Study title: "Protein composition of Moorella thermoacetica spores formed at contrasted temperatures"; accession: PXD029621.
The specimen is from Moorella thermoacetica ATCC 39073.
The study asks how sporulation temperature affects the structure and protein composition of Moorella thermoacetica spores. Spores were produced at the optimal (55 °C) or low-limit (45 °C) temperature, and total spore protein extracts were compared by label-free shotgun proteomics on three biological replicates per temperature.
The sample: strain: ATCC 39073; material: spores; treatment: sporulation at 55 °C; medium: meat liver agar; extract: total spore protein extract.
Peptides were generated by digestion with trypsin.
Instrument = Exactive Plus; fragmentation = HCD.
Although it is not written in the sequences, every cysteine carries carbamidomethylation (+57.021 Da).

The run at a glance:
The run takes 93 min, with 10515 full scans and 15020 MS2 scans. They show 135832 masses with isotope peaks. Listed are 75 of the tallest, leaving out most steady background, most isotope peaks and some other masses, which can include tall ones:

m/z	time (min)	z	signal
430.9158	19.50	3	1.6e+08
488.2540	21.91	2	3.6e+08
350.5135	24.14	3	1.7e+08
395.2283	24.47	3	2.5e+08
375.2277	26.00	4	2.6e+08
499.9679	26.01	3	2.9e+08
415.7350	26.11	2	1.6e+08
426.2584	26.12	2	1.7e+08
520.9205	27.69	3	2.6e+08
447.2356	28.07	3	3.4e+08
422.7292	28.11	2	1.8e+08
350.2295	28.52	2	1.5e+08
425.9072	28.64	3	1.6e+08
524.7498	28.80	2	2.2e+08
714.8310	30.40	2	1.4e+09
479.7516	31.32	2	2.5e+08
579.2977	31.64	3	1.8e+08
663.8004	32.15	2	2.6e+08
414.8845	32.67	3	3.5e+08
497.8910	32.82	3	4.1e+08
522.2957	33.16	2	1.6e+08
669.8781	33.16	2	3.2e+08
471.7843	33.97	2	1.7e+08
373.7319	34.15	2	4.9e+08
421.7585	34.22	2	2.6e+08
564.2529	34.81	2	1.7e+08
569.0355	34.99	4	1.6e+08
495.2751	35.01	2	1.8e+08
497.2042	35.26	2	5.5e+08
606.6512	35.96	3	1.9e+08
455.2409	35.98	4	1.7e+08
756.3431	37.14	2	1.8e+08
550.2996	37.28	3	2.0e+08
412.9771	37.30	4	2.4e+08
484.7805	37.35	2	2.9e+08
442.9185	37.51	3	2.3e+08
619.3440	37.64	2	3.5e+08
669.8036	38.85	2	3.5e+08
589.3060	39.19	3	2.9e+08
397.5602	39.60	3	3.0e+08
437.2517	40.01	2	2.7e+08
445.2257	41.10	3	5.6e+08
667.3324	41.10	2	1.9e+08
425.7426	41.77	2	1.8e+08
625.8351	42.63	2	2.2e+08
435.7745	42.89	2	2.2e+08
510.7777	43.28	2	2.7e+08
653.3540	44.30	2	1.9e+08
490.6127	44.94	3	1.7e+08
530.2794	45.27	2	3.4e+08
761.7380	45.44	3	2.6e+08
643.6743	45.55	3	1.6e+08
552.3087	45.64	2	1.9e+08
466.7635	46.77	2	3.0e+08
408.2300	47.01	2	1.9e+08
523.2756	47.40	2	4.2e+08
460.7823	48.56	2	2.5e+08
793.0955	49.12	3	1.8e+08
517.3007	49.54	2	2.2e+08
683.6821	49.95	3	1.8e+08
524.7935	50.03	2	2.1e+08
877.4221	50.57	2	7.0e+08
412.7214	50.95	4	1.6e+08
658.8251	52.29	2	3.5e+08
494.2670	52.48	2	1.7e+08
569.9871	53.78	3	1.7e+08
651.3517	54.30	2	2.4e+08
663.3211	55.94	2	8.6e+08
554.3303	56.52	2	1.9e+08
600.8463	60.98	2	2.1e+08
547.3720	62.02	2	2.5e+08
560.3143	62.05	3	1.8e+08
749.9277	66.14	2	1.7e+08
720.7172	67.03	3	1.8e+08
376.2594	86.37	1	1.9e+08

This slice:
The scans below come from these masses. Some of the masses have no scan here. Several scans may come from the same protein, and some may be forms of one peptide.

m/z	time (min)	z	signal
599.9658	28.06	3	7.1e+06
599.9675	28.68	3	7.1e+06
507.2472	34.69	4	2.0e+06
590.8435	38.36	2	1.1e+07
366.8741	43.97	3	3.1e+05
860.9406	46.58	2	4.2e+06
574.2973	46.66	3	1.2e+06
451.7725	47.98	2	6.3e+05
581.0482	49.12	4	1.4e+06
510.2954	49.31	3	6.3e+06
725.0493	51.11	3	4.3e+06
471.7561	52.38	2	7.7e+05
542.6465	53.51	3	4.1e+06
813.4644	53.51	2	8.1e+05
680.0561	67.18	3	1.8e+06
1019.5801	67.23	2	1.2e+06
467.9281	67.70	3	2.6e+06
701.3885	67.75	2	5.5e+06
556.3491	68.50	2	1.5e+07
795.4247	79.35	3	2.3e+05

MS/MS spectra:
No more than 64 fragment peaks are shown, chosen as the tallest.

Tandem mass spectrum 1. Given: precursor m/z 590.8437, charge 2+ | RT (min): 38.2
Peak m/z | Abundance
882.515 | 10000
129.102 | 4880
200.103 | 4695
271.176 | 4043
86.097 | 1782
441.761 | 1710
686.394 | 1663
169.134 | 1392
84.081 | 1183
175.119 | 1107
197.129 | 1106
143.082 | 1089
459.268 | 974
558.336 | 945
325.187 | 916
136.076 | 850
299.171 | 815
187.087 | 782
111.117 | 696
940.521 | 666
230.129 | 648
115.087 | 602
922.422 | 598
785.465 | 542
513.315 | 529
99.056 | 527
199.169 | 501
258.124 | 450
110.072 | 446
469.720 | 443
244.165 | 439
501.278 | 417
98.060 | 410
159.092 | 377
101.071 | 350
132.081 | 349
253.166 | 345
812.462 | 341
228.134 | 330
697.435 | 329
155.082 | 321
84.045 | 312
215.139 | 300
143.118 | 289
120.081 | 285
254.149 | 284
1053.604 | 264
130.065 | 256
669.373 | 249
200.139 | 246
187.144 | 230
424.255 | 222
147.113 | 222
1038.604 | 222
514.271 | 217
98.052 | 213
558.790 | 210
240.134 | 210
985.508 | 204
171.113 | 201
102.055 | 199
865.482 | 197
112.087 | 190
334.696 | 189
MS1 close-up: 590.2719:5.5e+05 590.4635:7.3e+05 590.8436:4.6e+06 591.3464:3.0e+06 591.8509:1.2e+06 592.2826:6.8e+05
Best candidate: AAGVPVQVGGGIR
Estimated confidence: 99%
Protein: 1-(5-phosphoribosyl)-5-[(5-phosphoribosylamino)methylideneamino] imidazole-4-carboxamide isomerase (hisA, Q2RGW1)
Matched peaks:
| m/z | ion |
|---|---|
| 84.045 | imm(Q-NH3) |
| 86.097 | imm(L/I) |
| 101.071 | imm(Q) |
| 112.087 | imm(R-NH3) |
| 115.087 | a2 |
| 143.082 | b2 |
| 143.118 | int GI-CO |
| 169.134 | int VP-CO |
| 171.113 | int GI |
| 175.119 | y1 |
| 197.129 | int VP |
| 200.103 | b3 |
| 200.139 | int VQ-CO |
| 228.134 | int VQ |
| 254.149 | int GVP |
| 271.176 | y2-NH3 |
| 299.171 | b4 |
| 325.187 | int PVQ |
| 424.255 | int VPVQ |
| 441.761 | y9 2+ |
| 459.268 | y5 |
| 558.336 | y6 |
| 669.373 | y7-NH3 |
| 686.394 | y7 |
| 785.465 | y8 |
| 865.482 | y9-NH3 |
| 882.515 | y9 |
| 1038.604 | y11 |

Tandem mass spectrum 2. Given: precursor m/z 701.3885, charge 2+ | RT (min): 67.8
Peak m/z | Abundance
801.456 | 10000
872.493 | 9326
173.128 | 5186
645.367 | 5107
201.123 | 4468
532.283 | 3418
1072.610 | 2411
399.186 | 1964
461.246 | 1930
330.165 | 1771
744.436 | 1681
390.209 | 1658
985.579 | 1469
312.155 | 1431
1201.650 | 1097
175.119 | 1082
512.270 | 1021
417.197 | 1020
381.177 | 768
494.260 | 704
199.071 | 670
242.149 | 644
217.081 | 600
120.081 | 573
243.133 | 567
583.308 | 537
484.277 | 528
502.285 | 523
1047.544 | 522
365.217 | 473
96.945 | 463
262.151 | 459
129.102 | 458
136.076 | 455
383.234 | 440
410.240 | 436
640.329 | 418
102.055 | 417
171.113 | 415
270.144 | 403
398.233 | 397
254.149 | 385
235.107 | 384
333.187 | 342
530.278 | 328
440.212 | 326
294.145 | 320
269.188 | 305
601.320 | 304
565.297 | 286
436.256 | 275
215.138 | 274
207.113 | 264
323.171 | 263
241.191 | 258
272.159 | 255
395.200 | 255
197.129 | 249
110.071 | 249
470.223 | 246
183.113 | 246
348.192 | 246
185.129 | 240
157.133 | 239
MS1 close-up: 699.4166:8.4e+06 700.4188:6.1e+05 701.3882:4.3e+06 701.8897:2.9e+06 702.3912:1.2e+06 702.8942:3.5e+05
Best candidate: SLESLAGVLAAGASR
Estimated confidence: 99%
Protein: 1-(5-phosphoribosyl)-5-[(5-phosphoribosylamino)methylideneamino] imidazole-4-carboxamide isomerase (hisA, Q2RGW1)
Matched peaks:
| m/z | ion |
|---|---|
| 102.055 | imm(E) |
| 157.133 | int LA-CO |
| 173.128 | a2 |
| 175.119 | y1 |
| 183.113 | b2-H2O |
| 185.129 | int LA |
| 199.071 | int ES-H2O |
| 201.123 | b2 |
| 215.138 | int LE-CO |
| 217.081 | int ES |
| 242.149 | int LAG |
| 243.133 | int LE |
| 254.149 | int SLA-H2O |
| 262.151 | y2 |
| 272.159 | int SLA |
| 312.155 | b3-H2O |
| 330.165 | b3 |
| 333.187 | y3 |
| 390.209 | y4 |
| 399.186 | b4-H2O |
| 417.197 | b4 |
| 461.246 | y5 |
| 502.285 | a5 |
| 512.270 | b5-H2O |
| 530.278 | b5 |
| 532.283 | y6 |
| 583.308 | b6-H2O |
| 601.320 | b6 |
| 640.329 | b7-H2O |
| 645.367 | y7 |
| 744.436 | y8 |
| 801.456 | y9 |
| 872.493 | y10 |
| 985.579 | y11 |
| 1072.610 | y12 |
| 1201.650 | y13 |

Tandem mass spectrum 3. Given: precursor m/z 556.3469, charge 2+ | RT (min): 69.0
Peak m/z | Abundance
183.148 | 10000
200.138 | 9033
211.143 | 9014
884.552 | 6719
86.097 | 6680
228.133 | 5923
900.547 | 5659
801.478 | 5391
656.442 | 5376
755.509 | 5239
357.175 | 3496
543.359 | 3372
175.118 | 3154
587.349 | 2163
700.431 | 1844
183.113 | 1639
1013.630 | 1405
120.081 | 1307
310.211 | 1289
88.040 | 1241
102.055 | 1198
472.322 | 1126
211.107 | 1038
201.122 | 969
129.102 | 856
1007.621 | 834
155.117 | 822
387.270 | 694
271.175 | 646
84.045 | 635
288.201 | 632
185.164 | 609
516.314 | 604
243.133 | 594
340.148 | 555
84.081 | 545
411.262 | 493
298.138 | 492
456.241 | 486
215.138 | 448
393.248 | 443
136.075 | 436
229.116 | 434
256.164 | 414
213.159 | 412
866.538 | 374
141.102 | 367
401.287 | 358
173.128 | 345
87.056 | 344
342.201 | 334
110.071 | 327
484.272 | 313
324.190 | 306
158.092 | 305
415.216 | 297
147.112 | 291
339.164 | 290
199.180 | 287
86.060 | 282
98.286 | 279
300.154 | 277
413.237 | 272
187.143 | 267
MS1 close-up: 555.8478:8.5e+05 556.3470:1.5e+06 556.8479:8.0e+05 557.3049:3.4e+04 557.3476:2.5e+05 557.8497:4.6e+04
Best candidate: NLEVIAAIIR
Estimated confidence: 99%
Protein: 1-(5-phosphoribosyl)-5-[(5-phosphoribosylamino)methylideneamino] imidazole-4-carboxamide isomerase (hisA, Q2RGW1)
Matched peaks:
| m/z | ion |
|---|---|
| 84.045 | imm(E-H2O) |
| 86.097 | imm(L/I) |
| 87.056 | a1 |
| 102.055 | imm(E) |
| 158.092 | y1-NH3 |
| 175.118 | y1 |
| 185.164 | int VI-CO |
| 200.138 | a2 |
| 201.122 | int EV-CO |
| 211.107 | b2-NH3 |
| 213.159 | int VI |
| 215.138 | int LE-CO |
| 228.133 | b2 |
| 229.116 | int EV |
| 243.133 | int LE |
| 256.164 | int IAA |
| 271.175 | y2-NH3 |
| 288.201 | y2 |
| 324.190 | int LEV-H2O |
| 339.164 | b3-H2O |
| 340.148 | b3-NH3 |
| 342.201 | int LEV |
| 357.175 | b3 |
| 401.287 | y3 |
| 413.237 | int EVIA |
| 456.241 | b4 |
| 472.322 | y4 |
| 543.359 | y5 |
| 656.442 | y6 |
| 755.509 | y7 |
| 866.538 | y8-H2O |
| 884.552 | y8 |

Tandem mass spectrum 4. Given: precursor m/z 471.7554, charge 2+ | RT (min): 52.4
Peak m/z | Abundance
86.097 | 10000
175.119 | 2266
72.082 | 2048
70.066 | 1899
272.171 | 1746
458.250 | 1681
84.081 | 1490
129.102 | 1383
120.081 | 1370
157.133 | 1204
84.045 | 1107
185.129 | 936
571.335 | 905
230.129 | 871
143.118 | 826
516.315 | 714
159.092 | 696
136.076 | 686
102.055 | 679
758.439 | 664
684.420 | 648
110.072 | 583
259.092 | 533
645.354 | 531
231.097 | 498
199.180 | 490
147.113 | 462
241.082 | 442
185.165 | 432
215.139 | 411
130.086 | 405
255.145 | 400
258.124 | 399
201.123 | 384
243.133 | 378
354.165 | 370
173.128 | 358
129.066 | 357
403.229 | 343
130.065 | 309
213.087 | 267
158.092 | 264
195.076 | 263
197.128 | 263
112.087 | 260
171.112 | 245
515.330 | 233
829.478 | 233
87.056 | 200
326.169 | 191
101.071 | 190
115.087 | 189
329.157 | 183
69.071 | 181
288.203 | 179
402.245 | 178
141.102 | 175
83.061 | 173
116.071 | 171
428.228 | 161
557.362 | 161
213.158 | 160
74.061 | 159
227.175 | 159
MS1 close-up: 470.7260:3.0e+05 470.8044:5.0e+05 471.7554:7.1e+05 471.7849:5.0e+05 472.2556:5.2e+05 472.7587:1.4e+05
Best candidate: EELLWPR
Estimated confidence: 99%
Protein: 4-oxalocrotonate decarboxylase (Moth_1777, Q2RHL1)
Matched peaks:
| m/z | ion |
|---|---|
| 70.066 | imm(P) |
| 84.045 | imm(E-H2O) |
| 86.097 | imm(L/I) |
| 102.055 | a1 |
| 112.087 | imm(R-NH3) |
| 158.092 | y1-NH3 |
| 159.092 | imm(W) |
| 175.119 | y1 |
| 199.180 | int LL-CO |
| 215.139 | int EL-CO |
| 227.175 | int LL |
| 231.097 | a2 |
| 241.082 | b2-H2O |
| 243.133 | int EL |
| 255.145 | y2-NH3 |
| 259.092 | b2 |
| 272.171 | y2 |
| 354.165 | b3-H2O |
| 458.250 | y3 |
| 571.335 | y4 |
| 684.420 | y5 |
Further peaks fit a co-eluting peptide: LALEIIDR/2 at m/z 471.78, with b2 185.129, y3 403.229, y4 516.315, y5 645.354, y6 758.439, y7 829.478

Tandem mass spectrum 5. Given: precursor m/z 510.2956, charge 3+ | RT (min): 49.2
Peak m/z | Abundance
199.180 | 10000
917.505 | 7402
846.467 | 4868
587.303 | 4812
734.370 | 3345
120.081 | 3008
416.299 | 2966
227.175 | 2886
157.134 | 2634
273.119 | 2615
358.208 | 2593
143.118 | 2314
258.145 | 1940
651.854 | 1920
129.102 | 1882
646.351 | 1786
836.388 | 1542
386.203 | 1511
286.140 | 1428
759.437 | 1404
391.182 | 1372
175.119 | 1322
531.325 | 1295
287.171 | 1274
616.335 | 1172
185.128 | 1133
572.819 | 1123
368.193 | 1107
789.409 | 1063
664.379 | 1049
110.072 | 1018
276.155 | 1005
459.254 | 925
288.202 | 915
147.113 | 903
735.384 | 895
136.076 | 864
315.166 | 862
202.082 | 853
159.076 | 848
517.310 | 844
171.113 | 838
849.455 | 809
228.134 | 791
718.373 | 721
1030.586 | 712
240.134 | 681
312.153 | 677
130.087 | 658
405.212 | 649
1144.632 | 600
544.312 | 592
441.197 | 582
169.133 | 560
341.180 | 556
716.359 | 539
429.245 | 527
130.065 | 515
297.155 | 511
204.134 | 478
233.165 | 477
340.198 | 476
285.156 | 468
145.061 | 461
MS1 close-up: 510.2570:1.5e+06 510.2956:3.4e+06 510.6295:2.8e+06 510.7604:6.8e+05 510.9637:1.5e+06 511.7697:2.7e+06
Best candidate: IIASGGIASLDDLRK
Estimated confidence: 99%
Protein: 1-(5-phosphoribosyl)-5-[(5-phosphoribosylamino)methylideneamino] imidazole-4-carboxamide isomerase (hisA, Q2RGW1)
Matched peaks:
| m/z | ion |
|---|---|
| 129.102 | y1-H2O |
| 130.087 | y1-NH3 |
| 143.118 | int GI-CO |
| 145.061 | int SG |
| 147.113 | y1 |
| 157.134 | int IA-CO |
| 159.076 | int AS |
| 171.113 | int GI |
| 185.128 | int IA |
| 199.180 | a2 |
| 202.082 | int SGG |
| 227.175 | b2 |
| 228.134 | int GGI |
| 273.119 | int ASGG |
| 315.166 | y5-NH3 2+ |
| 416.299 | y3 |
| 459.254 | y8 2+ |
| 531.325 | y4 |
| 544.312 | y10 2+ |
| 572.819 | y11 2+ |
| 616.335 | y12 2+ |
| 646.351 | y5 |
| 651.854 | y13 2+ |
| 759.437 | y6 |
| 846.467 | y7 |
| 917.505 | y8 |
| 1030.586 | y9 |
| 1144.632 | y11 |

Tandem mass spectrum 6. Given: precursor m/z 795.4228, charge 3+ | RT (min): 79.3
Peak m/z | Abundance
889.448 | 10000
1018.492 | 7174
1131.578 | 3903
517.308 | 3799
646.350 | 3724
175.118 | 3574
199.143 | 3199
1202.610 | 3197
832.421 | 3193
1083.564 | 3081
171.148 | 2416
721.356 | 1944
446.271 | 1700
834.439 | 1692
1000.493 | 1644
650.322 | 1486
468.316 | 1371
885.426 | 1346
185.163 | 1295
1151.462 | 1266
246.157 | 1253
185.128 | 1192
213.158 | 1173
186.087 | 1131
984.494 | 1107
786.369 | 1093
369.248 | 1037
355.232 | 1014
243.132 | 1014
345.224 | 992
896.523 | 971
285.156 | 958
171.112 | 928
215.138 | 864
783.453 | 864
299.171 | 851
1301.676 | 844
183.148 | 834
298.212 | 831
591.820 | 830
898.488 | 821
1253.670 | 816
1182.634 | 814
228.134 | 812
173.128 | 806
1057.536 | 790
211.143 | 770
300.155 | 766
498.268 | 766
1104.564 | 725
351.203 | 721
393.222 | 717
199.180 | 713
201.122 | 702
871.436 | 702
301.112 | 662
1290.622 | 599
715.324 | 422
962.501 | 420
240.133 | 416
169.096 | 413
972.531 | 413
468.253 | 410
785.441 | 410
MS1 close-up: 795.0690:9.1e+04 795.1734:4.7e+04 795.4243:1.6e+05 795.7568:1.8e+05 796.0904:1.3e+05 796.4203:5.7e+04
Best candidate: VVVGIDSLDGQVAIEGWEATVAR
Estimated confidence: 99%
Protein: 1-(5-phosphoribosyl)-5-[(5-phosphoribosylamino)methylideneamino] imidazole-4-carboxamide isomerase (hisA, Q2RGW1)
Matched peaks:
| m/z | ion |
|---|---|
| 171.112 | int GI |
| 171.148 | a2 |
| 173.128 | int SL-CO |
| 175.118 | y1 |
| 185.128 | int AI |
| 186.087 | int GQ |
| 199.143 | b2 |
| 201.122 | int SL |
| 215.138 | int IE-CO |
| 228.134 | int QV |
| 243.132 | int IE |
| 246.157 | y2 |
| 285.156 | int GQV |
| 298.212 | b3 |
| 299.171 | int QVA |
| 300.155 | int IEG |
| 301.112 | int DGQ |
| 345.224 | y3 |
| 355.232 | b4 |
| 369.248 | int VVGI |
| 446.271 | y4 |
| 468.316 | b5 |
| 517.308 | y5 |
| 646.350 | y6 |
| 783.453 | b8 |
| 832.421 | y7 |
| 871.436 | y8-H2O |
| 889.448 | y8 |
| 898.488 | b9 |
| 1018.492 | y9 |
| 1083.564 | b11 |
| 1131.578 | y10 |
| 1182.634 | b12 |
| 1202.610 | y11 |
| 1253.670 | b13 |
| 1301.676 | y12 |

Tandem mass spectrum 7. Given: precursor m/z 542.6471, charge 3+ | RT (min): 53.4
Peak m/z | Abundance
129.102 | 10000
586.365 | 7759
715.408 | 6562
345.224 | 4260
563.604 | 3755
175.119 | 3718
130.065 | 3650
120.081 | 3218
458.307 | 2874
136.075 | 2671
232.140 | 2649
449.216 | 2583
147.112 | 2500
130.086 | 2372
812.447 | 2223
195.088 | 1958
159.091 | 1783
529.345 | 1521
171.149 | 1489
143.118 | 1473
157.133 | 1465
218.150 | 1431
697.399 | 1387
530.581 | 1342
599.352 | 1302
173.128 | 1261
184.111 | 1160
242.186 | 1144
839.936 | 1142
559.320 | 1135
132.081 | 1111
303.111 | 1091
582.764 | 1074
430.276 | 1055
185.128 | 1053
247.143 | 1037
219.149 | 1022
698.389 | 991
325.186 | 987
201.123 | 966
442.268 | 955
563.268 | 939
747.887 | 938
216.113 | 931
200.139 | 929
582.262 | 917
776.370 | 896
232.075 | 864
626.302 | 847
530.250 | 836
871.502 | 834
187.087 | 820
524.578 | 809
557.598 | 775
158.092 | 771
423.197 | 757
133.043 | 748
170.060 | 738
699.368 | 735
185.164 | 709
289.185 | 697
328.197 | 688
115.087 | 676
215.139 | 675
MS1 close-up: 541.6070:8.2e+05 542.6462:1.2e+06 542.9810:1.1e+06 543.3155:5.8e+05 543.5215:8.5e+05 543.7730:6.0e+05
Best candidate: LKELAAEGVEGAILGR
Estimated confidence: 98%
Protein: 1-(5-phosphoribosyl)-5-[(5-phosphoribosylamino)methylideneamino] imidazole-4-carboxamide isomerase (hisA, Q2RGW1)
Matched peaks:
| m/z | ion |
|---|---|
| 158.092 | y1-NH3 |
| 175.119 | y1 |
| 232.140 | y2 |
| 242.186 | b2 |
| 328.197 | y3-NH3 |
| 345.224 | y3 |
| 458.307 | y4 |
| 529.345 | y5 |
| 586.365 | y6 |
| 697.399 | y7-H2O |
| 715.408 | y7 |
| 812.447 | b8 |
| 871.502 | y9 |

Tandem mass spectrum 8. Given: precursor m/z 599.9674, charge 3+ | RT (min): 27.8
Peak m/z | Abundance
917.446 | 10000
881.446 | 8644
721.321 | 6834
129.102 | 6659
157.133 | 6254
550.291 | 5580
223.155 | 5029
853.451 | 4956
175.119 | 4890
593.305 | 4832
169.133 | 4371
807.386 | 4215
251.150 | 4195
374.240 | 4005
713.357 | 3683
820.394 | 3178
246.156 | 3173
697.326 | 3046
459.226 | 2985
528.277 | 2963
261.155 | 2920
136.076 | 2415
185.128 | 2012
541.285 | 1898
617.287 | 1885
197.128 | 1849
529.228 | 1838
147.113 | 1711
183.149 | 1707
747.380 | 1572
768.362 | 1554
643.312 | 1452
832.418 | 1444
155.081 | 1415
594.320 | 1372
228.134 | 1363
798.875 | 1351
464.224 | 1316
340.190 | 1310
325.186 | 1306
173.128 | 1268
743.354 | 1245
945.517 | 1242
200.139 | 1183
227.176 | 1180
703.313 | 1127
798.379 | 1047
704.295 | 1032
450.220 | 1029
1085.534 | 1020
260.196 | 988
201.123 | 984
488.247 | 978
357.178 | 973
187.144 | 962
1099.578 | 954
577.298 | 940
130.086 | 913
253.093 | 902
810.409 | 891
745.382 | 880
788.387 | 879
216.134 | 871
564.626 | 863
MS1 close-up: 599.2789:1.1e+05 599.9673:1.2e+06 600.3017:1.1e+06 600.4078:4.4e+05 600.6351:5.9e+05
Best candidate: TRAMTLNEAINLYCK
Estimated confidence: 35%
Protein: DUF115 domain-containing protein (Maut_00960, A0AAC9MUD4, Neomoorella thermoacetica), if the peptide is right
Matched peaks:
| m/z | ion |
|---|---|
| 129.102 | y1-H2O |
| 130.086 | y1-NH3 |
| 136.076 | imm(Y) |
| 147.113 | y1 |
| 450.220 | b8-H2O 2+ |
| 459.226 | b8 2+ |
| 697.326 | y5 |
| 788.387 | b7 |
| 810.409 | y6 |
| 881.446 | y7 |
| 917.446 | b8 |

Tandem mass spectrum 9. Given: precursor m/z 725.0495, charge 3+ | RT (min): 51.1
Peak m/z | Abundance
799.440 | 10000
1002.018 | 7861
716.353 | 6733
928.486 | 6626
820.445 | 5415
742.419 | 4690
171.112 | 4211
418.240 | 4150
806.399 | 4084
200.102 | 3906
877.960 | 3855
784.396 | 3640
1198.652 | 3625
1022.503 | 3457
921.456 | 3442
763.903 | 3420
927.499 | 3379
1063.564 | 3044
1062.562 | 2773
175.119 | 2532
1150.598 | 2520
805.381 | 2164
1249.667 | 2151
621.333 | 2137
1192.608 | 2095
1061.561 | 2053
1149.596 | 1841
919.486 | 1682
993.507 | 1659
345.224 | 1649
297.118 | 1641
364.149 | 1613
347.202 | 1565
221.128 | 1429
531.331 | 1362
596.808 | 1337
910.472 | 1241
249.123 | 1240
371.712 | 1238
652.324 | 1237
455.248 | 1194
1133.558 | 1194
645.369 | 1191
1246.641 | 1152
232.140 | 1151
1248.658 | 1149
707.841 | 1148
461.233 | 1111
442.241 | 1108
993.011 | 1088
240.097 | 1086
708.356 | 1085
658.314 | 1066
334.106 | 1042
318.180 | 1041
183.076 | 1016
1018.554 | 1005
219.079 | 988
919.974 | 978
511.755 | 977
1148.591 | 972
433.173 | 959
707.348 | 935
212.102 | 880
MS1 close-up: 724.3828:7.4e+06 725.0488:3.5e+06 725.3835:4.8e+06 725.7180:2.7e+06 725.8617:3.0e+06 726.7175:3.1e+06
Best candidate: AVFTDIGRDGTLQGPNIAATR
Estimated confidence: 99%
Protein: 1-(5-phosphoribosyl)-5-[(5-phosphoribosylamino)methylideneamino] imidazole-4-carboxamide isomerase (hisA, Q2RGW1)
Matched peaks:
| m/z | ion |
|---|---|
| 171.112 | b2 |
| 175.119 | y1 |
| 212.102 | int PN |
| 221.128 | int FT-CO |
| 249.123 | int FT |
| 318.180 | b3 |
| 347.202 | y3 |
| 364.149 | int FTD |
| 371.712 | y7 2+ |
| 418.240 | y4 |
| 442.241 | int DIGR |
| 455.248 | y9-H2O 2+ |
| 645.369 | y6 |
| 742.419 | y7 |
| 763.903 | y15 2+ |
| 799.440 | y8 |
| 820.445 | y16 2+ |
| 877.960 | y17 2+ |
| 910.472 | y9-NH3 |
| 919.486 | y18-H2O 2+ |
| 919.974 | y18-NH3 2+ |
| 927.499 | y9 |
| 928.486 | y18 2+ |
| 993.011 | y19-H2O 2+ |
| 993.507 | y19-NH3 2+ |
| 1002.018 | y19 2+ |
| 1133.558 | b11 |
| 1198.652 | y12 |
| 1246.641 | b12 |

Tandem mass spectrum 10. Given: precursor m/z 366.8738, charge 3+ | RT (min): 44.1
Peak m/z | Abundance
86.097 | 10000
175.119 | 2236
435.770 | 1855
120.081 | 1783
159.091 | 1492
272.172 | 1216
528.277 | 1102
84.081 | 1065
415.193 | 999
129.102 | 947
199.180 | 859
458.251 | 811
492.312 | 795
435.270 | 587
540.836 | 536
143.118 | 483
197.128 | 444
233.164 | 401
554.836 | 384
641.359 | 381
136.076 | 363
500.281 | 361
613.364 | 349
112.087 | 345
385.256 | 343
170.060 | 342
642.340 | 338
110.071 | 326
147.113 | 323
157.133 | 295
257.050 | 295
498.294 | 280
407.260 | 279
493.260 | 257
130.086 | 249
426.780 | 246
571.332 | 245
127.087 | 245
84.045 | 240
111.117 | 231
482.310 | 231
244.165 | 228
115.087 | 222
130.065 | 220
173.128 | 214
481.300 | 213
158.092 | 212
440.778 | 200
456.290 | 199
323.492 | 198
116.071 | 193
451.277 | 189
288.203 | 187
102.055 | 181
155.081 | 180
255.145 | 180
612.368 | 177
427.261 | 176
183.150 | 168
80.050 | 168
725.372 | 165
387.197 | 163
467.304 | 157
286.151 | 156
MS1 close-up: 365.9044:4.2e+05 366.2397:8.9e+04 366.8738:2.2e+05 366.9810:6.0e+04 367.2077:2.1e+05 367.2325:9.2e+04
Compared with scan 4, this peptide measures about 156.10 Da heavier. The peaks in common include scan 4's y1, y2, y3 and y4. Shifted by that mass: scan 4's b2 to 415.193 (b3 here).
Best candidate: REELLWPR
Estimated confidence: 99%
Protein: 4-oxalocrotonate decarboxylase (Moth_1777, Q2RHL1)
Matched peaks:
| m/z | ion |
|---|---|
| 84.045 | imm(E-H2O) |
| 86.097 | imm(L/I) |
| 102.055 | imm(E) |
| 112.087 | imm(R-NH3) |
| 158.092 | y1-NH3 |
| 159.091 | imm(W) |
| 175.119 | y1 |
| 255.145 | y2-NH3 |
| 272.172 | y2 |
| 286.151 | b2 |
| 387.197 | a3 |
| 415.193 | b3 |
| 458.251 | y3 |
| 500.281 | a4 |
| 528.277 | b4 |
| 571.332 | y4 |
| 613.364 | a5 |
| 641.359 | b5 |

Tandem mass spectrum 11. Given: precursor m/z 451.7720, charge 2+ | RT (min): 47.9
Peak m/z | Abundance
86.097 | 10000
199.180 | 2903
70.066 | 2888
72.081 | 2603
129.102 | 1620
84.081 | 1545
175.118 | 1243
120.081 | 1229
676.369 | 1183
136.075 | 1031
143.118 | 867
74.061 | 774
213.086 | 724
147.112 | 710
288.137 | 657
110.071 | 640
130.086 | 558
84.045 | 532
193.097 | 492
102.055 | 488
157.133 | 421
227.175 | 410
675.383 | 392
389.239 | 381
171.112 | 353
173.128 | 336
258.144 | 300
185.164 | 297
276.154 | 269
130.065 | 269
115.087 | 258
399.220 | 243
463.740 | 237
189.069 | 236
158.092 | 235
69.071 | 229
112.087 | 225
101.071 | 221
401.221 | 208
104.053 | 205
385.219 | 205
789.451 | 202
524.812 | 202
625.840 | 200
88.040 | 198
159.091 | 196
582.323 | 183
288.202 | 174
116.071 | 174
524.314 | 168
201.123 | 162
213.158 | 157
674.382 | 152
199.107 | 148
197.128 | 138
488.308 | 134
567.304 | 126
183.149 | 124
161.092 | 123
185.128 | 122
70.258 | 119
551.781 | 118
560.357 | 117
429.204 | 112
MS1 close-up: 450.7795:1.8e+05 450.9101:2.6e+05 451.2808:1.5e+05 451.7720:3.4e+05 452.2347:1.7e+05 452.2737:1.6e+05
Best candidate: LIGMVLEK
Estimated confidence: 99%
Protein: 4-oxalocrotonate decarboxylase (Moth_1777, Q2RHL1)
Matched peaks:
| m/z | ion |
|---|---|
| 72.081 | imm(V) |
| 84.045 | imm(E-H2O) |
| 84.081 | imm(K-NH3) |
| 86.097 | imm(L/I) |
| 102.055 | imm(E) |
| 104.053 | imm(M) |
| 129.102 | y1-H2O |
| 130.086 | y1-NH3 |
| 143.118 | int IG-CO |
| 147.112 | y1 |
| 171.112 | int IG |
| 185.164 | int VL-CO |
| 189.069 | int GM |
| 199.180 | a2 |
| 213.158 | int VL |
| 227.175 | b2 |
| 258.144 | y2-H2O |
| 276.154 | y2 |
| 288.137 | int GMV |
| 389.239 | y3 |
| 401.221 | int IGMV |
| 488.308 | y4 |
| 676.369 | y6 |
| 789.451 | y7 |

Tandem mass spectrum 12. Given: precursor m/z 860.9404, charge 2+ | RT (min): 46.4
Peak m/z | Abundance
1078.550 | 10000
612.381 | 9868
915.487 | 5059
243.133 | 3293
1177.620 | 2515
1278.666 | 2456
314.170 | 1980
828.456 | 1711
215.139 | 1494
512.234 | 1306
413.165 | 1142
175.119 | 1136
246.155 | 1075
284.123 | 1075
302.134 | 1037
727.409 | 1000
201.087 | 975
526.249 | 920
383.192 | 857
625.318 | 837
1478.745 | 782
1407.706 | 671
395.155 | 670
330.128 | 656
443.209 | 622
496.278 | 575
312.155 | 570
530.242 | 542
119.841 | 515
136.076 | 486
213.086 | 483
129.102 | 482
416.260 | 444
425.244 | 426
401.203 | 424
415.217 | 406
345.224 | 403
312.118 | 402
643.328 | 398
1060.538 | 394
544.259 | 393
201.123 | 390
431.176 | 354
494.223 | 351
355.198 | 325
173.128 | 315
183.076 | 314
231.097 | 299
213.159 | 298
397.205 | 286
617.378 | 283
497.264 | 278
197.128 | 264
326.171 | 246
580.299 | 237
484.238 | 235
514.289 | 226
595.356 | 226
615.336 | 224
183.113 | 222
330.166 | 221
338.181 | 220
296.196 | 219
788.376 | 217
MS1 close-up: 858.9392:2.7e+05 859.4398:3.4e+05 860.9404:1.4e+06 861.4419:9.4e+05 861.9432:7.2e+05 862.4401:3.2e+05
Best candidate: IEAETVYSTDPVAVAR
Estimated confidence: 99%
Protein: 1-(5-phosphoribosyl)-5-[(5-phosphoribosylamino)methylideneamino] imidazole-4-carboxamide isomerase (hisA, Q2RGW1)
Matched peaks:
| m/z | ion |
|---|---|
| 136.076 | imm(Y) |
| 173.128 | int TV-CO |
| 175.119 | y1 |
| 183.076 | int EA-H2O |
| 183.113 | int TV-H2O |
| 197.128 | int PV |
| 201.087 | int EA |
| 201.123 | int TV |
| 213.086 | int DP |
| 215.139 | a2 |
| 231.097 | int ET |
| 243.133 | b2 |
| 246.155 | y2 |
| 284.123 | int AET-H2O |
| 302.134 | int AET |
| 312.118 | int EAE-H2O |
| 312.155 | int DPV |
| 314.170 | b3 |
| 330.128 | int EAE |
| 330.166 | int ETV |
| 345.224 | y3 |
| 383.192 | int DPVA |
| 401.203 | int AETV |
| 415.217 | a4 |
| 416.260 | y4 |
| 431.176 | int EAET |
| 443.209 | b4 |
| 526.249 | b5-H2O |
| 544.259 | b5 |
| 595.356 | y6-NH3 |
| 612.381 | y6 |
| 615.336 | a6 |
| 625.318 | b6-H2O |
| 643.328 | b6 |
| 727.409 | y7 |
| 788.376 | b7-H2O |
| 828.456 | y8 |
| 915.487 | y9 |
| 1060.538 | y10-H2O |
| 1078.550 | y10 |
| 1177.620 | y11 |
| 1278.666 | y12 |
| 1407.706 | y13 |
| 1478.745 | y14 |

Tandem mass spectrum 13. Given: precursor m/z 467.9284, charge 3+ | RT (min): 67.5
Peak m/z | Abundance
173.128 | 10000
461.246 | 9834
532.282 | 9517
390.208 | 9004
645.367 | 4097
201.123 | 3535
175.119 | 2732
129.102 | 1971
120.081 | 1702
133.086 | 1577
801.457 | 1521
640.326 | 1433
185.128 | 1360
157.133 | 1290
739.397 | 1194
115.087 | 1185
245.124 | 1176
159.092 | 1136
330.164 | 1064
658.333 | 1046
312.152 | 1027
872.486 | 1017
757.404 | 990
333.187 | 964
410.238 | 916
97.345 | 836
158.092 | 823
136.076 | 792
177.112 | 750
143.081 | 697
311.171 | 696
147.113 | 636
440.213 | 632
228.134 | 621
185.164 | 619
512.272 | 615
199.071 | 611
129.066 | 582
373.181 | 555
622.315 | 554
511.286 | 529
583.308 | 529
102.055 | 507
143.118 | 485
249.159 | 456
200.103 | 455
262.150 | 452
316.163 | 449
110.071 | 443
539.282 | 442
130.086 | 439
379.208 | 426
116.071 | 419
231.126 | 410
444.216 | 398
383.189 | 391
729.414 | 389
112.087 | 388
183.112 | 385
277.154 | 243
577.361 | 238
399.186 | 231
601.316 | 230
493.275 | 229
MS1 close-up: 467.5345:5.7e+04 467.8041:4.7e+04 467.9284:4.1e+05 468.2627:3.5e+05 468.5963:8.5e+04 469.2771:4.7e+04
Same neutral mass as scan 2, at another charge and at about the same time. Recurring here: that scan's y2, y3, y4, y5, y6, y7, y9 and y10.
Best candidate: SLESLAGVLAAGASR
Estimated confidence: 99%
Protein: 1-(5-phosphoribosyl)-5-[(5-phosphoribosylamino)methylideneamino] imidazole-4-carboxamide isomerase (hisA, Q2RGW1)
Matched peaks:
| m/z | ion |
|---|---|
| 102.055 | imm(E) |
| 112.087 | imm(R-NH3) |
| 115.087 | int AA-CO |
| 129.066 | int AG |
| 143.081 | int AA |
| 157.133 | int LA-CO |
| 158.092 | y1-NH3 |
| 173.128 | a2 |
| 175.119 | y1 |
| 183.112 | b2-H2O |
| 185.128 | int LA |
| 200.103 | int AAG |
| 201.123 | b2 |
| 228.134 | int AGV |
| 231.126 | y5 2+ |
| 245.124 | y2-NH3 |
| 262.150 | y2 |
| 312.152 | b3-H2O |
| 316.163 | y3-NH3 |
| 330.164 | b3 |
| 333.187 | y3 |
| 373.181 | y4-NH3 |
| 390.208 | y4 |
| 399.186 | b4-H2O |
| 444.216 | y5-NH3 |
| 461.246 | y5 |
| 512.272 | b5-H2O |
| 532.282 | y6 |
| 583.308 | b6-H2O |
| 601.316 | b6 |
| 640.326 | b7-H2O |
| 645.367 | y7 |
| 658.333 | b7 |
| 729.414 | a8 |
| 739.397 | b8-H2O |
| 757.404 | b8 |
| 801.457 | y9 |
| 872.486 | y10 |

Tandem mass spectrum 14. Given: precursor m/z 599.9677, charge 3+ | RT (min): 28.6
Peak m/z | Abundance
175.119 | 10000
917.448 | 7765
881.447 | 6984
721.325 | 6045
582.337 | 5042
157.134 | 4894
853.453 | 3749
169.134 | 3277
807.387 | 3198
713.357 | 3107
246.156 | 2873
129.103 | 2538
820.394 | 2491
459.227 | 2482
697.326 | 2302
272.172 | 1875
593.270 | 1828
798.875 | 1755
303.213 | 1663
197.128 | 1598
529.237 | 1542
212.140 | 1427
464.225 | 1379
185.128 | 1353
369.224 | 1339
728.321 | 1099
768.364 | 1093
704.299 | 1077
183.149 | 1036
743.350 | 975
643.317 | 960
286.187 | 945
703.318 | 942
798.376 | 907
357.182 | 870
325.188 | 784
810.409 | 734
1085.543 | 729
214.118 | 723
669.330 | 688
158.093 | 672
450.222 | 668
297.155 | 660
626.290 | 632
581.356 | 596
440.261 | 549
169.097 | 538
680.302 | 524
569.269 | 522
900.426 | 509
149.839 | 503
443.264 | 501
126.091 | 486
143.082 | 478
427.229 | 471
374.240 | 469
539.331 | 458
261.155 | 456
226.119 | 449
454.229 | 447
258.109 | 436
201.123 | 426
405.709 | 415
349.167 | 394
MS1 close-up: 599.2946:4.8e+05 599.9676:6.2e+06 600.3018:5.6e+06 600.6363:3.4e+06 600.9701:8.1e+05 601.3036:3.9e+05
Best candidate: no reliable match

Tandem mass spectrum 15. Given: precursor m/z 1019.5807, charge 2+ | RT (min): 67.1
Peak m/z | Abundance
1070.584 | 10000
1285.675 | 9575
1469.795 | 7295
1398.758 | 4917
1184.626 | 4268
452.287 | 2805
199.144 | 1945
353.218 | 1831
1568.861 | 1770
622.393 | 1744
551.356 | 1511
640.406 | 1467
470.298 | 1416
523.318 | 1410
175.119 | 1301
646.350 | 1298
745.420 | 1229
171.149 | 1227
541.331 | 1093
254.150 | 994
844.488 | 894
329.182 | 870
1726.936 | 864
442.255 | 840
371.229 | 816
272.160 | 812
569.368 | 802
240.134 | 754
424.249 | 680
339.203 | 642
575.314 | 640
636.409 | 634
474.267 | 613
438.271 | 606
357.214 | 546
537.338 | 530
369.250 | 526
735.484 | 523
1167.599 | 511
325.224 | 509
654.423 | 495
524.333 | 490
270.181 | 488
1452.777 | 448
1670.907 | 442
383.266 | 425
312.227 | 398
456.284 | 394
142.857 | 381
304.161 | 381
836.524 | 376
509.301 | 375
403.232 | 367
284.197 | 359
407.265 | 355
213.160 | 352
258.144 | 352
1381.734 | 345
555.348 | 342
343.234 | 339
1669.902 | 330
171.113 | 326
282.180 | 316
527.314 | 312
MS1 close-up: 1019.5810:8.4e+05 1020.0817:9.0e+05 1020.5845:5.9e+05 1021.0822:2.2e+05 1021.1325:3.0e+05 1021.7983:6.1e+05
Best candidate: VVLGTVAITNPEVVATAVER
Estimated confidence: 99%
Protein: 1-(5-phosphoribosyl)-5-[(5-phosphoribosylamino)methylideneamino] imidazole-4-carboxamide isomerase (hisA, Q2RGW1)
Matched peaks:
| m/z | ion |
|---|---|
| 171.113 | int LG |
| 171.149 | a2 |
| 175.119 | y1 |
| 199.144 | b2 |
| 213.160 | int VL |
| 240.134 | int GTV-H2O |
| 254.150 | int LGT-H2O |
| 258.144 | int GTV |
| 270.181 | int VLG |
| 272.160 | int LGT |
| 284.197 | int VAI |
| 304.161 | y2 |
| 312.227 | b3 |
| 329.182 | int ITN |
| 369.250 | b4 |
| 371.229 | int VLGT |
| 403.232 | y3 |
| 452.287 | b5-H2O |
| 470.298 | b5 |
| 474.267 | y4 |
| 551.356 | b6-H2O |
| 569.368 | b6 |
| 575.314 | y5 |
| 622.393 | b7-H2O |
| 640.406 | b7 |
| 646.350 | y6 |
| 745.420 | y7 |
| 836.524 | b9-H2O |
| 844.488 | y8 |
| 1070.584 | y10 |
| 1167.599 | y11-NH3 |
| 1184.626 | y11 |
| 1285.675 | y12 |
| 1381.734 | y13-NH3 |
| 1398.758 | y13 |
| 1452.777 | y14-NH3 |
| 1469.795 | y14 |
| 1568.861 | y15 |
| 1669.902 | y16 |
| 1670.907 | y16 isotope |
| 1726.936 | y17 |

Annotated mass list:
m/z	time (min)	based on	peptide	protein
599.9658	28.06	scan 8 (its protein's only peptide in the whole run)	TRAMTLNEAINLYCK (only a guess)	DUF115 domain-containing protein (A0AAC9MUD4), if the peptide is right (rests on one peptide)
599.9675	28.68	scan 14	unlabelled	-
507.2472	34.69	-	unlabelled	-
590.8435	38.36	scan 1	AAGVPVQVGGGIR	hisA
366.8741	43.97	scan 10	REELLWPR	4-oxalocrotonate decarboxylase (Q2RHL1)
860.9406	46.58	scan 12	IEAETVYSTDPVAVAR	hisA
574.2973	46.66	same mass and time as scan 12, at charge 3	IEAETVYSTDPVAVAR	hisA
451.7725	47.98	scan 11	LIGMVLEK	4-oxalocrotonate decarboxylase (Q2RHL1)
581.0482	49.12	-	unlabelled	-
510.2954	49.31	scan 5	IIASGGIASLDDLRK	hisA
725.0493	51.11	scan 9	AVFTDIGRDGTLQGPNIAATR	hisA
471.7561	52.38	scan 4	EELLWPR	4-oxalocrotonate decarboxylase (Q2RHL1)
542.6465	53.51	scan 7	LKELAAEGVEGAILGR	hisA
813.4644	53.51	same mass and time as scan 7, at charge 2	LKELAAEGVEGAILGR	hisA
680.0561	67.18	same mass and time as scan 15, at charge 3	VVLGTVAITNPEVVATAVER	hisA
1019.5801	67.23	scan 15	VVLGTVAITNPEVVATAVER	hisA
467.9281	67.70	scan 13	SLESLAGVLAAGASR	hisA
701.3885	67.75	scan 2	SLESLAGVLAAGASR	hisA
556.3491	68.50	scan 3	NLEVIAAIIR	hisA
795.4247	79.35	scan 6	VVVGIDSLDGQVAIEGWEATVAR	hisA

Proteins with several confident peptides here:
- Scans 1, 2, 3, 5, 6, 7, 9, 12, 13 and 15: 9 peptides of 1-(5-phosphoribosyl)-5-[(5-phosphoribosylamino)methylideneamino] imidazole-4-carboxamide isomerase (hisA, Q2RGW1). These scans cover residues 22-37, 62-119, 124-146, 163-183 and 193-223 of its 243 residues.
- Scans 4, 10 and 11: 3 peptides of 4-oxalocrotonate decarboxylase (Moth_1777, Q2RHL1). These scans cover residues 93-100 and 177-184 of its 257 residues.